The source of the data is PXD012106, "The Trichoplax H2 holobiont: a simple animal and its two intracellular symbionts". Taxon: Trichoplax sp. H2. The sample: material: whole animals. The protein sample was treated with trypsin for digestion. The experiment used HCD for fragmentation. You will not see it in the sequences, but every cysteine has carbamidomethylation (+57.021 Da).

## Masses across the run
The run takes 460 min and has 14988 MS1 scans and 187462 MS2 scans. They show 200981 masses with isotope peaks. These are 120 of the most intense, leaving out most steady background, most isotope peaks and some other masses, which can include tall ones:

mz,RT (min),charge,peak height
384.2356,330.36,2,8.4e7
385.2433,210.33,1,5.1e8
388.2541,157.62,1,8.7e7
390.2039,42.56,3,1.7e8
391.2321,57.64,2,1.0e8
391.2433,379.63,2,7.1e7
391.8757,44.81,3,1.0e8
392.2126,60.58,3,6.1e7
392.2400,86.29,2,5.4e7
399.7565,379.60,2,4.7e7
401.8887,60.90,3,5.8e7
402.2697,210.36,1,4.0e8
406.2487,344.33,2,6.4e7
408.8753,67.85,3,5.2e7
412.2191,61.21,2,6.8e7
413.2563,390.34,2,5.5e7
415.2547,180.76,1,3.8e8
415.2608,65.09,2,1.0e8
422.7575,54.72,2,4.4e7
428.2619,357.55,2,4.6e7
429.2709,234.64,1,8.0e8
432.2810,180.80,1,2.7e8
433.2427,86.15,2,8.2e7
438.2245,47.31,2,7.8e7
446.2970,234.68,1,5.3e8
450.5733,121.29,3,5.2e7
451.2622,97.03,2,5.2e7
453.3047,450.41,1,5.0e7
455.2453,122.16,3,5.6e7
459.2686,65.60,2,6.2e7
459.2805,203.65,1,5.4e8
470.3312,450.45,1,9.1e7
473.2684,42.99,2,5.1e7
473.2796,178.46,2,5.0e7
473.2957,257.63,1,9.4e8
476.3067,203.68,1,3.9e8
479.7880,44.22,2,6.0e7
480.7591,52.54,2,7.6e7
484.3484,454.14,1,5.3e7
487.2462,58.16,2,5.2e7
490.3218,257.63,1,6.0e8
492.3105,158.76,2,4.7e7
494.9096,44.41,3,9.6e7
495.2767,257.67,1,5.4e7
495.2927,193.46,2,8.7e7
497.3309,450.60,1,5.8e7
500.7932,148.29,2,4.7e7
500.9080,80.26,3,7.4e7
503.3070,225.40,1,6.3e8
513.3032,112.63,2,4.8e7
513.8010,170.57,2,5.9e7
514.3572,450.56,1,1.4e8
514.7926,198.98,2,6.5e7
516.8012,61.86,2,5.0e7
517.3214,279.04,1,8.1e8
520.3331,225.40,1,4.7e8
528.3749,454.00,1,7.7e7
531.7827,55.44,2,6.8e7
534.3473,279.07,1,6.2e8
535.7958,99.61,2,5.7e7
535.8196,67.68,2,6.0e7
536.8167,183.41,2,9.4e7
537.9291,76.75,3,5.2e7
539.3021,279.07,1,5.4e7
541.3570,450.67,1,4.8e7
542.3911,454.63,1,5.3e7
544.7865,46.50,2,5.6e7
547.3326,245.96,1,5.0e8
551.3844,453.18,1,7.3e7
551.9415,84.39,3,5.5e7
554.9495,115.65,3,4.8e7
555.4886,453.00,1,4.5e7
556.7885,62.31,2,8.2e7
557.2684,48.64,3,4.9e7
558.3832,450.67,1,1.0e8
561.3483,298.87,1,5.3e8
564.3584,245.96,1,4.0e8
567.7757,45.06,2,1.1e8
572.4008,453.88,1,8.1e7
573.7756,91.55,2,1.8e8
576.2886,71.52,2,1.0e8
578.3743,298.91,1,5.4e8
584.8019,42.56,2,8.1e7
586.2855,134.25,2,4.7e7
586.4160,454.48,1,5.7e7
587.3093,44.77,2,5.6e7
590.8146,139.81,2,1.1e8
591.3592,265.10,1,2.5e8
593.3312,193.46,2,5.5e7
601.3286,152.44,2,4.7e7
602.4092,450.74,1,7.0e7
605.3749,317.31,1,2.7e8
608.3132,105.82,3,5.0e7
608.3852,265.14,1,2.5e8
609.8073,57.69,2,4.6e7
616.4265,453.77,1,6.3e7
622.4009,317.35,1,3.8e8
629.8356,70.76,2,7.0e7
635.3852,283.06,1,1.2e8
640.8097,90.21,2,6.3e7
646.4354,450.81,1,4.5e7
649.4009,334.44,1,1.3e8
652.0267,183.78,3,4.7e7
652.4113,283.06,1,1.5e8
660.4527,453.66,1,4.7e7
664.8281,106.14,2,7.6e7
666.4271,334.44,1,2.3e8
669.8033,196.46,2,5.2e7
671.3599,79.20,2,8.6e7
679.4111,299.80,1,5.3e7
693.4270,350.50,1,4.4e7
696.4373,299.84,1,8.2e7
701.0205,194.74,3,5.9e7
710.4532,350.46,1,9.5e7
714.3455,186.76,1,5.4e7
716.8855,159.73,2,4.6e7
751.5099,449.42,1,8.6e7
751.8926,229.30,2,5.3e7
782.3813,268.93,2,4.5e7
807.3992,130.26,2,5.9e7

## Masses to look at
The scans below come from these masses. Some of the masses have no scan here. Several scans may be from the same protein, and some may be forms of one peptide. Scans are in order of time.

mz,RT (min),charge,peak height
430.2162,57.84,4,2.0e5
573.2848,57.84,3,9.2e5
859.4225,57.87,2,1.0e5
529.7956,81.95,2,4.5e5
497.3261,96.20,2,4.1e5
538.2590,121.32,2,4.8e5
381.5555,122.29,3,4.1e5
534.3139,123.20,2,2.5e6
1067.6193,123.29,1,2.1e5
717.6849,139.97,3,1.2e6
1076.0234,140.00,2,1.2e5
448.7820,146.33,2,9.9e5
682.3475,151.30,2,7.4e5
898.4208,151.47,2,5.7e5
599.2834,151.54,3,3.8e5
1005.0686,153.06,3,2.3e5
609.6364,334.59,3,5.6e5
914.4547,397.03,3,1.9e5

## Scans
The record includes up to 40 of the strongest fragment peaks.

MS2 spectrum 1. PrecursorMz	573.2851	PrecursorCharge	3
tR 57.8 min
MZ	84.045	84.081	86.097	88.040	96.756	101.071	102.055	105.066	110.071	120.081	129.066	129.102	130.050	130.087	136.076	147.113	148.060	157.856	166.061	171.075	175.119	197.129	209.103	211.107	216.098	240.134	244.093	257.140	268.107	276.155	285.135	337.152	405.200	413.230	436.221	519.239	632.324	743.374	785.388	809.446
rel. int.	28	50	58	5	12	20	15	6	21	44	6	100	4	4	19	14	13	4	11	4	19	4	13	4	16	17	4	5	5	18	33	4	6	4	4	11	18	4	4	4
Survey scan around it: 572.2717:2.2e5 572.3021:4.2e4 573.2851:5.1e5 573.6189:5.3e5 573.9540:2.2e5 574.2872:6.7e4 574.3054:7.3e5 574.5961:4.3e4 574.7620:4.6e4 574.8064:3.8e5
Explained peaks: 148.060 is y1 +E, 276.155 is y2 +K, 405.200 is y3 +E, 519.239 is y4 +N, 632.324 is y5 +L, 285.135 is b2 +FH, 413.230 is b3 +K, 436.221 is b7++, 130.050 is y1-H2O, 257.140 is a2, 84.045 is imm E-H2O, 84.081 is imm K-NH3, 86.097 is imm L/I, 88.040 is imm D, 101.071 is imm Q, 102.055 is imm E, 110.071 is imm H, 120.081 is imm F
Rank 1: FHKIETDSQLNEKE
Chance of being right: 99%
Competing matches: -
Protein: Cytidine deaminase (TRIADDRAFT_27098, B3RZD2, Trichoplax adhaerens)

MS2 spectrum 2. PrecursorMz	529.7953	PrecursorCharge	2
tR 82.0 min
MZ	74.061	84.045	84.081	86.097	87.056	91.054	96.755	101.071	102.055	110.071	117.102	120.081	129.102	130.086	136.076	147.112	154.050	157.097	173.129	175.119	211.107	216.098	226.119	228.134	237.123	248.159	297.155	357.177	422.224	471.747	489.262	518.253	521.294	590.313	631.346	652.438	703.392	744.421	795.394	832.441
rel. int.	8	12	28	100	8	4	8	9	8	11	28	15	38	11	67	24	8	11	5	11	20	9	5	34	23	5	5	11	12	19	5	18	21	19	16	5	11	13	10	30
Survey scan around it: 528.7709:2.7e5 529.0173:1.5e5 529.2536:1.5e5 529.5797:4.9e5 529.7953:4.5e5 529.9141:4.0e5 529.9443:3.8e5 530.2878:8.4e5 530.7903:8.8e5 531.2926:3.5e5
Explained peaks: 147.112 is y1 +K, 518.253 is y5, 631.346 is y6 +L, 744.421 is y7 +L, 157.097 is b2 +VG, 130.086 is y1-NH3, 471.747 is y10-NH3++, 226.119 is b3-H2O, 297.155 is b4-H2O, 129.102 is a2, 216.098 is int(GSA), 84.045 is imm E-H2O, 84.081 is imm K-NH3, 86.097 is imm L/I, 87.056 is imm N, 102.055 is imm E
Rank 1: VGSALLAENGK
Chance of being right: 99%
Competing matches: -
Protein: Cytidine deaminase (TRIADDRAFT_27098, B3RZD2, Trichoplax adhaerens)
Likely also present: VQEITDNIK (2+, m/z 530.29): 228.134 is b2, 357.177 is b3, 489.262 is y4, 590.313 is y5, 703.392 is y6, 832.441 is y7

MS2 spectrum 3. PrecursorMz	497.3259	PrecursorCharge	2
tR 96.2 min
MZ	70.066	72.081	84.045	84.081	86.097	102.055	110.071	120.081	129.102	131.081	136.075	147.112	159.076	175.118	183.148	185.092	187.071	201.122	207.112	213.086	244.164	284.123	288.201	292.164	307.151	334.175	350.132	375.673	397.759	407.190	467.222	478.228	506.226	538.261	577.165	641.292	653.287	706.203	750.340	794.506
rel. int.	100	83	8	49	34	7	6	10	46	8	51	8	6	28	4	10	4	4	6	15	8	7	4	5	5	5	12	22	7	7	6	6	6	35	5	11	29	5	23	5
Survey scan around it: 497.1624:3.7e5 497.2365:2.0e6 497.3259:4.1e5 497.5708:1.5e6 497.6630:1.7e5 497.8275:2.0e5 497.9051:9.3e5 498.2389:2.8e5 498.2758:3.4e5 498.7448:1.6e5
Explained peaks: 147.112 is y1 +K, 244.164 is y2 +P, 794.506 is y7, 397.759 is y7++, 129.102 is y1-H2O, 70.066 is imm P, 84.081 is imm K-NH3, 86.097 is imm L/I
Rank 1: KAPILNIPK
Chance of being right: 90%
Competing matches: -
Protein: Ribosome biogenesis regulatory protein (TRIADDRAFT_52982, B3RMZ7, Trichoplax adhaerens)
Likely also present: YKDAYVPDAYER (3+, m/z 497.24): 175.118 is y1, 292.164 is b2, 407.190 is b3, 467.222 is y3, 478.228 is b4, 538.261 is y4, 641.292 is b5, 653.287 is y5, 750.340 is y6

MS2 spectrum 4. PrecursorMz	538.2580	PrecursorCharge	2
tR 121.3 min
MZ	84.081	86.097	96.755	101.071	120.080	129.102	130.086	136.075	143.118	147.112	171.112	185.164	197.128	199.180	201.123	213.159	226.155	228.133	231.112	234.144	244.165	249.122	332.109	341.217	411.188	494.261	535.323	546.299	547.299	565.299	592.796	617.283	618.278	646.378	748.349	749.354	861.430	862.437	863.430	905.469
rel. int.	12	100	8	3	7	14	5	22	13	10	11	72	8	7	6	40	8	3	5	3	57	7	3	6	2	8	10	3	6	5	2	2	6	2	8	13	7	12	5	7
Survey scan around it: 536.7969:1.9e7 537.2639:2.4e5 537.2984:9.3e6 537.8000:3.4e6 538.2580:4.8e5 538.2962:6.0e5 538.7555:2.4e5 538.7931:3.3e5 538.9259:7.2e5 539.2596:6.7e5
Explained peaks: 147.112 is y1 +K, 234.144 is y2 +S, 494.261 is y4 +PY, 565.299 is y5 +A, 129.102 is y1-H2O, 130.086 is y1-NH3, 249.122 is a2, 84.081 is imm K-NH3, 120.080 is imm F, 136.075 is imm Y
Rank 1: EFAYAPYSK
Chance of being right: 90%
Competing matches: -
Protein: Cytidine deaminase (TRIADDRAFT_27098, B3RZD2, Trichoplax adhaerens)

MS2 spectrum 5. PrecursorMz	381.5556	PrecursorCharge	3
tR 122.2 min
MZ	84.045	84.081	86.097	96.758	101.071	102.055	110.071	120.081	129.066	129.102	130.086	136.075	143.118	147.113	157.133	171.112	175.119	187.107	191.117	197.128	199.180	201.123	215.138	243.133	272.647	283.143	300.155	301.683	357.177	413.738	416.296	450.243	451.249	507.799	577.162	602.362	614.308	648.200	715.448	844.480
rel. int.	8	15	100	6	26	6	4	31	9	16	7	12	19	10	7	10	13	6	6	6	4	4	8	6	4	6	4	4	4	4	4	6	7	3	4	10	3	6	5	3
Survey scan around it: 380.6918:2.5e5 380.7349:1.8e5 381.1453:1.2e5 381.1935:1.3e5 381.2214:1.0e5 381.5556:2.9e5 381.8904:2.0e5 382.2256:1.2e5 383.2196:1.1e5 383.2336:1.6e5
Explained peaks: 175.119 is y1 +R, 416.296 is y3 +KL, 602.362 is y5 +AD, 301.683 is y5++, 715.448 is y6 +I, 844.480 is y7 +E, 507.799 is y9++ +GL, 129.066 is b2 +GA, 413.738 is y7-H2O++, 101.071 is a2, 143.118 is int(GL-CO), 171.112 is int(GL), 215.138 is int(LE-CO), 243.133 is int(LE), 300.155 is int(GLE), 84.045 is imm E-H2O, 84.081 is imm K-NH3, 86.097 is imm L/I, 102.055 is imm E
Rank 1: GAGLEIADKLR
Chance of being right: 99%
Competing matches: -
Protein: Ribosome biogenesis regulatory protein (TRIADDRAFT_52982, B3RMZ7, Trichoplax adhaerens)

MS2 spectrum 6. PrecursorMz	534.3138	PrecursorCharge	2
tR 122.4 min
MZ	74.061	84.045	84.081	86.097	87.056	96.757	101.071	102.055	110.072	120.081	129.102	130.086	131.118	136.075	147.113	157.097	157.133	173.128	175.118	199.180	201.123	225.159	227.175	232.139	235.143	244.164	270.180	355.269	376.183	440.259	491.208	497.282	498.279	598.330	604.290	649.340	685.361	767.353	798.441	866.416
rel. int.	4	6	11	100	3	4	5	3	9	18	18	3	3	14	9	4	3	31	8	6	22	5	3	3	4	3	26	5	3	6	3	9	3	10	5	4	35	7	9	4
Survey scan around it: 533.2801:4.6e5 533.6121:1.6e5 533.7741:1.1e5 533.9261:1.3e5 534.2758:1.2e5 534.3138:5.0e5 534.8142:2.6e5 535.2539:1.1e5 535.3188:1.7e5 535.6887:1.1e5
Explained peaks: 175.118 is y1 +R, 440.259 is y4 +PPA, 497.282 is y5 +G, 598.330 is y6 +T, 685.361 is y7 +S, 798.441 is y8 +I, 157.097 is b2 +VG, 270.180 is b3 +L, 129.102 is a2, 199.180 is int(LI-CO), 227.175 is int(LI), 74.061 is imm T, 86.097 is imm L/I
Rank 1: VGLISTGPPAR
Chance of being right: 99%
Competing matches: -
Protein: Aminomethyltransferase (TRIADDRAFT_18436, B3RL84, Trichoplax adhaerens)
Likely also present: SLVYLDNDK (2+, m/z 533.78): 147.113 is y1, 201.123 is b2, 376.183 is y3, 491.208 is y4, 604.290 is y5, 767.353 is y6

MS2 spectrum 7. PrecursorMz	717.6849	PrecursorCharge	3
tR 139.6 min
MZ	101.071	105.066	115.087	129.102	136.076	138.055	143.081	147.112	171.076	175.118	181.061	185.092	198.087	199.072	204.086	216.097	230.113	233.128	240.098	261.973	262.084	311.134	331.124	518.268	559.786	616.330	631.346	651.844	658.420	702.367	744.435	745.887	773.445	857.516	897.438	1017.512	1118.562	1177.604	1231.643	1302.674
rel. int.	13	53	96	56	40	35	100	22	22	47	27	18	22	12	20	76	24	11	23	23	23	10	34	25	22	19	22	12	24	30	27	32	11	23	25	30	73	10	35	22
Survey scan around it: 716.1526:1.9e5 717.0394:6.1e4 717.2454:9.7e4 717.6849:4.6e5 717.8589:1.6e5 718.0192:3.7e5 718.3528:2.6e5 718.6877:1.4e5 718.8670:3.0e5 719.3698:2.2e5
Explained peaks: 175.118 is y1 +R, 658.420 is y5, 773.445 is y6 +D, 1017.512 is y8 +DE, 1118.562 is y9 +T, 559.786 is y9++, 1231.643 is y10 +L, 616.330 is y10++, 1302.674 is y11 +A, 651.844 is y11++, 702.367 is y12++ +T, 745.887 is y13++ +S, 897.438 is y16++ +DST, 143.081 is b2 +AA, 230.113 is b3 +S, 115.087 is a2, 198.087 is int(SQ-H2O), 216.097 is int(SQ), 331.124 is int(SQD), 101.071 is imm Q
Rank 1: AASQDSTSTALTDEDKEILR
Chance of being right: 99%
Competing matches: -
Protein: Cytidine deaminase (TRIADDRAFT_27098, B3RZD2, Trichoplax adhaerens)

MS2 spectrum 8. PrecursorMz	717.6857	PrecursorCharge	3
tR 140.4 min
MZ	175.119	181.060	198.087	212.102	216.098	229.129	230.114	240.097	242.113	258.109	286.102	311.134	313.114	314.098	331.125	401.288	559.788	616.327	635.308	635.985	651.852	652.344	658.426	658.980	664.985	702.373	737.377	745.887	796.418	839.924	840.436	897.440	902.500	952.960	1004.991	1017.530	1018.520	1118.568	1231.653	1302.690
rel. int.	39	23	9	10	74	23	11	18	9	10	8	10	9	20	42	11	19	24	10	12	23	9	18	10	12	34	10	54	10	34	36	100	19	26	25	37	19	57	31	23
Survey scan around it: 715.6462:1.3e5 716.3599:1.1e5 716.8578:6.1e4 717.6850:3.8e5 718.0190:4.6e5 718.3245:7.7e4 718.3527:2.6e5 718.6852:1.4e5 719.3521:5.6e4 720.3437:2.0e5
The same precursor as scan 7. Shared peaks include that scan's y9++, y10, y10++, y11, y11++, y12++, y13++ and y16++.
Explained peaks: 175.119 is y1 +R, 401.288 is y3 +IL, 658.426 is y5 +KE, 902.500 is y7 +ED, 1017.530 is y8 +D, 1118.568 is y9 +T, 559.788 is y9++, 1231.653 is y10 +L, 616.327 is y10++, 1302.690 is y11 +A, 651.852 is y11++, 702.373 is y12++ +T, 745.887 is y13++ +S, 796.418 is y14++ +T, 839.924 is y15++ +S, 897.440 is y16++ +D, 1004.991 is y18++ +SQ, 230.114 is b3 +AAS, 737.377 is y13-NH3++, 952.960 is y17-NH3++, 212.102 is b3-H2O, 198.087 is int(SQ-H2O), 216.098 is int(SQ), 313.114 is int(SQD-H2O), 331.125 is int(SQD)
Rank 1: AASQDSTSTALTDEDKEILR
Chance of being right: 99%
Competing matches: -
Protein: Cytidine deaminase (TRIADDRAFT_27098, B3RZD2, Trichoplax adhaerens)

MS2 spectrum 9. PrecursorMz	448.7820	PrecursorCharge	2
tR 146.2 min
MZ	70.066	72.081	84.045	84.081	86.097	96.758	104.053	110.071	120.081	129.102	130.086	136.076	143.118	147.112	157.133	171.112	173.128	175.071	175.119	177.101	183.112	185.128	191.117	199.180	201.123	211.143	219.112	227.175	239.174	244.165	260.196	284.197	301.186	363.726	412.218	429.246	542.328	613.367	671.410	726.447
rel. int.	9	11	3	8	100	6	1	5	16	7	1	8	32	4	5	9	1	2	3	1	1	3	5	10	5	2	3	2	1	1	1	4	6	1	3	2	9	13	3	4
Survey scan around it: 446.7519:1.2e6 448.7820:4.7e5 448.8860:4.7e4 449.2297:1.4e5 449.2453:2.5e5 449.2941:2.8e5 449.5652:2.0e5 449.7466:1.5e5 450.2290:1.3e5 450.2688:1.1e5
Explained peaks: 147.112 is y1 +K, 244.165 is y2 +P, 301.186 is y3 +G, 429.246 is y4 +Q, 542.328 is y5 +L, 613.367 is y6 +A, 726.447 is y7 +L, 363.726 is y7++, 171.112 is b2 +GL, 284.197 is b3 +L, 129.102 is y1-H2O, 130.086 is y1-NH3, 412.218 is y4-NH3, 143.118 is a2, 157.133 is int(LA-CO), 185.128 is int(LA), 199.180 is int(LL-CO), 227.175 is int(LL), 70.066 is imm P, 84.045 is imm Q-NH3, 84.081 is imm K-NH3, 86.097 is imm L/I
Rank 1: GLLALQGPK
Chance of being right: 99%
Competing matches: -
Protein: Aminomethyltransferase (TRIADDRAFT_18436, B3RL84, Trichoplax adhaerens)

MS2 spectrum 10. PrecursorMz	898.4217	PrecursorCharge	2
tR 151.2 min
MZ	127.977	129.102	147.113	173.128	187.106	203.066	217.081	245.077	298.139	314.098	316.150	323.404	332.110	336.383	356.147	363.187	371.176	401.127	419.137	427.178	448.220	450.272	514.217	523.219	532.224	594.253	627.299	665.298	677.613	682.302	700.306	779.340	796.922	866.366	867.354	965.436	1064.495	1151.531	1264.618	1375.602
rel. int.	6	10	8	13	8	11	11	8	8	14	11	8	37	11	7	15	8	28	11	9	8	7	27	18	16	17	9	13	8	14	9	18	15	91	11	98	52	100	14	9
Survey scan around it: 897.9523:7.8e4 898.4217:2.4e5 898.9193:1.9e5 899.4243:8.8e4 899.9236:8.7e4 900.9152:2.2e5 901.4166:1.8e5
Explained peaks: 147.113 is y1 +K, 363.187 is y3 +SE, 523.219 is y4 +C, 594.253 is y5 +A, 665.298 is y6 +A, 779.340 is y7 +N, 866.366 is y8 +S, 965.436 is y9 +V, 1064.495 is y10 +V, 1151.531 is y11 +S, 1264.618 is y12 +I, 316.150 is b3 +ISD, 532.224 is b5 +ES, 129.102 is y1-H2O, 298.139 is b3-H2O, 427.178 is b4-H2O, 514.217 is b5-H2O, 627.299 is b6-H2O, 173.128 is a2, 187.106 is int(SV), 203.066 is int(SD), 217.081 is int(ES), 245.077 is int(DE), 314.098 is int(SDE-H2O), 332.110 is int(SDE), 419.137 is int(SDES)
Rank 1: ISDESISVVSNAACSEK
Chance of being right: 99%
Competing matches: -
Protein: Aminomethyltransferase (TRIADDRAFT_18436, B3RL84, Trichoplax adhaerens)

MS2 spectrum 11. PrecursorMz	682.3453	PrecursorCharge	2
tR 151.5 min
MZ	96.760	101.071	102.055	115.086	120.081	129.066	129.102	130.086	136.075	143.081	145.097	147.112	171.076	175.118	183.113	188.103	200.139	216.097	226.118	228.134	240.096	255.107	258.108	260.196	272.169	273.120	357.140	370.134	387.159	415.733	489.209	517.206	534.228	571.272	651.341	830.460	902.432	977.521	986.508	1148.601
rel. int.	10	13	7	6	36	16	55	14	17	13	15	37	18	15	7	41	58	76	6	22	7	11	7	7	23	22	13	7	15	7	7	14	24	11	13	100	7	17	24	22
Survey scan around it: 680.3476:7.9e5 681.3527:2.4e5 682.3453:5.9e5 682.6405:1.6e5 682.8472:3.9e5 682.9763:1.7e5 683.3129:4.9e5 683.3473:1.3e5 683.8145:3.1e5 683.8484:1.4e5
Explained peaks: 147.112 is y1 +K, 260.196 is y2 +I, 830.460 is y8, 415.733 is y8++, 977.521 is y9 +F, 1148.601 is y11 +GN, 216.097 is b2 +NT, 273.120 is b3 +G, 387.159 is b4 +N, 534.228 is b5 +F, 129.102 is y1-H2O, 130.086 is y1-NH3, 255.107 is b3-H2O, 370.134 is b4-NH3, 517.206 is b5-NH3, 188.103 is a2, 357.140 is int(PGSD), 571.272 is int(PGSDTI), 120.081 is imm F
Rank 1: NTGNFPGSDTIIK
Chance of being right: 99%
Competing matches: -
Protein: Aminomethyltransferase (TRIADDRAFT_18436, B3RL84, Trichoplax adhaerens)

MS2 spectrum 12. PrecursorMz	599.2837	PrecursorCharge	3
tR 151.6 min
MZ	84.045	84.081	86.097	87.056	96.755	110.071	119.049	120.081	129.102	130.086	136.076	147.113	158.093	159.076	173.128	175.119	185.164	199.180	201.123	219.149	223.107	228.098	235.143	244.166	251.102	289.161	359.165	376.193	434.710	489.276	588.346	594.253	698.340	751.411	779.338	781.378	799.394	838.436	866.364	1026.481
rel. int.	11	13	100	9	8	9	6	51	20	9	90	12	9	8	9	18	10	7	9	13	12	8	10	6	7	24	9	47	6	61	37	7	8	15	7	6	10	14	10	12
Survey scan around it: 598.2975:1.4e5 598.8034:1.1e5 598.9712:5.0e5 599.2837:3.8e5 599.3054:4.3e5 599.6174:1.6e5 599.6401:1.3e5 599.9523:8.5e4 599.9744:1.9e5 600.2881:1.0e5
The same neutral mass as scan 10, at another charge and at about the same time. The peaks in common include scan 10's y1, y5, y7 and y8.
Explained peaks: 147.113 is y1 +K, 594.253 is y5, 779.338 is y7 +NA, 866.364 is y8 +S, 201.123 is b2 +IS, 129.102 is y1-H2O, 130.086 is y1-NH3, 173.128 is a2, 84.045 is imm E-H2O, 84.081 is imm K-NH3, 86.097 is imm L/I, 87.056 is imm N
Rank 1: ISDESISVVSNAACSEK
Chance of being right: 90%
Competing matches: -
Protein: Aminomethyltransferase (TRIADDRAFT_18436, B3RL84, Trichoplax adhaerens)
Likely also present: SDRPELTSASYVISGGR (3+, m/z 598.97): 175.119 is y1, 289.161 is y3, 359.165 is b3, 376.193 is y4, 489.276 is y5, 588.346 is y6, 751.411 is y7, 799.394 is b7, 838.436 is y8

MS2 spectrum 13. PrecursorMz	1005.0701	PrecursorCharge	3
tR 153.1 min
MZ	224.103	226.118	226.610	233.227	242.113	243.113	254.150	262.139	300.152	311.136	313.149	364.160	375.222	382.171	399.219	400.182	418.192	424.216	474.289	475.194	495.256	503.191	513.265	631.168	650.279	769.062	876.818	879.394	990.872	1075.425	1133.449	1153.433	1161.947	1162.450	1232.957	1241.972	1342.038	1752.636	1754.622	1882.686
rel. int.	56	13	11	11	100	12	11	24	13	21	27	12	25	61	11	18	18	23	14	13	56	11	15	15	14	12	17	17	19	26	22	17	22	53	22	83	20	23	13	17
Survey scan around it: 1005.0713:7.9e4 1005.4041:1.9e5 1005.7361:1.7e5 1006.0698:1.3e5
Explained peaks: no ion series assigned
Rank 1: not identified

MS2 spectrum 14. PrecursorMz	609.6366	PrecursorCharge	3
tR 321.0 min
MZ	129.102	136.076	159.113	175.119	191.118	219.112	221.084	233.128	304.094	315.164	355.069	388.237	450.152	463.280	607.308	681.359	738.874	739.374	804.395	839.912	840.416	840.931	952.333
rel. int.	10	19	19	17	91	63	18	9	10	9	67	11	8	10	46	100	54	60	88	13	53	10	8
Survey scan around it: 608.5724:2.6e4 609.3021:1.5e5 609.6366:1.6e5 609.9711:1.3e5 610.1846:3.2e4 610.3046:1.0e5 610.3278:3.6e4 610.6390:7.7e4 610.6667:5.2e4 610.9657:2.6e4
Explained peaks: no ion series assigned
Rank 1: no confident match

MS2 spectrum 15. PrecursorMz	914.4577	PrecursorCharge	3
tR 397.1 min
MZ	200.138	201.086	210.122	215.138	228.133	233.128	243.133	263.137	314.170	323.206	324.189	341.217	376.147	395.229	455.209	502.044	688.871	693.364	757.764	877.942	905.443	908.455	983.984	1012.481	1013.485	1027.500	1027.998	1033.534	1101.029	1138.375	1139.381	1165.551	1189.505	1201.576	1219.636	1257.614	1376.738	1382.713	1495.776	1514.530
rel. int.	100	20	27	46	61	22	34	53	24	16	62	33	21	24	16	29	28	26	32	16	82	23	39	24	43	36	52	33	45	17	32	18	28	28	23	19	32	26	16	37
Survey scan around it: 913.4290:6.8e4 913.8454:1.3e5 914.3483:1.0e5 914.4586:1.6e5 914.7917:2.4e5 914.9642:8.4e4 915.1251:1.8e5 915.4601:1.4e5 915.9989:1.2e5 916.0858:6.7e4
Explained peaks: 693.364 is y5, 905.443 is y7 +PD, 1033.534 is y8 +K, 1219.636 is y10 +SV, 1495.776 is y12 +LY, 877.942 is y14++ +CV, 983.984 is y16++ +PD, 1027.500 is y17++ +S, 1101.029 is y18++ +F, 1165.551 is y19++ +E, 1257.614 is y21++ +LA, 228.133 is b2 +QV, 341.217 is b3 +L, 210.122 is b2-H2O, 323.206 is b3-H2O, 324.189 is b3-NH3, 395.229 is b4-NH3, 200.138 is a2, 908.455 is parent-H2O+++, 201.086 is int(AE), 314.170 is int(LAE), 1027.998 is y17++ 13C
Rank 1: QVLAEFSPDCVLYSVKPDNQYIR
Chance of being right: 99%
Competing matches: -
Protein: Cytidine deaminase (TRIADDRAFT_27098, B3RZD2, Trichoplax adhaerens)

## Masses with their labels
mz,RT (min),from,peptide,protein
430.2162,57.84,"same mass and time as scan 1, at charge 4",FHKIETDSQLNEKE,Cytidine deaminase (B3RZD2)
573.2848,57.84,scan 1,FHKIETDSQLNEKE,Cytidine deaminase (B3RZD2)
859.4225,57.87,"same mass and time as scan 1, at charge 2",FHKIETDSQLNEKE,Cytidine deaminase (B3RZD2)
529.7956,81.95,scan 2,VGSALLAENGK,Cytidine deaminase (B3RZD2)
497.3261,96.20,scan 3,KAPILNIPK,Ribosome biogenesis regulatory protein (B3RMZ7)
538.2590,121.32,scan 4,EFAYAPYSK,Cytidine deaminase (B3RZD2)
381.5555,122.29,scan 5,GAGLEIADKLR,Ribosome biogenesis regulatory protein (B3RMZ7)
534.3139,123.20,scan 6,VGLISTGPPAR,Aminomethyltransferase (B3RL84)
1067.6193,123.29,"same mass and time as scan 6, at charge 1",VGLISTGPPAR,Aminomethyltransferase (B3RL84)
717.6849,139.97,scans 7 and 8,AASQDSTSTALTDEDKEILR,Cytidine deaminase (B3RZD2)
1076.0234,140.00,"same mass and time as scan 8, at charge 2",AASQDSTSTALTDEDKEILR,Cytidine deaminase (B3RZD2)
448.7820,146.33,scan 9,GLLALQGPK,Aminomethyltransferase (B3RL84)
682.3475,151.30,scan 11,NTGNFPGSDTIIK,Aminomethyltransferase (B3RL84)
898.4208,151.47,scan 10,ISDESISVVSNAACSEK,Aminomethyltransferase (B3RL84)
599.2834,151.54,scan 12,ISDESISVVSNAACSEK,Aminomethyltransferase (B3RL84)
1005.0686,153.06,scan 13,no label,-
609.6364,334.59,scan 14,no label,-
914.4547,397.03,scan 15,QVLAEFSPDCVLYSVKPDNQYIR,Cytidine deaminase (B3RZD2)

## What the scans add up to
- Scans 1, 2, 4, 7, 8 and 15: 5 peptides of Cytidine deaminase (TRIADDRAFT_27098, B3RZD2, Trichoplax adhaerens). These scans cover residues 12-31, 38-46, 49-59, 115-137 and 168-181 of its 181 residues.
- Scans 3 and 5: 2 peptides of Ribosome biogenesis regulatory protein (TRIADDRAFT_52982, B3RMZ7, Trichoplax adhaerens). These scans cover residues 276-295 of its 348 residues.
- Scans 6, 9, 10, 11 and 12: 4 peptides of Aminomethyltransferase (TRIADDRAFT_18436, B3RL84, Trichoplax adhaerens). These scans cover residues 103-119, 148-156, 268-280 and 291-301 of its 373 residues.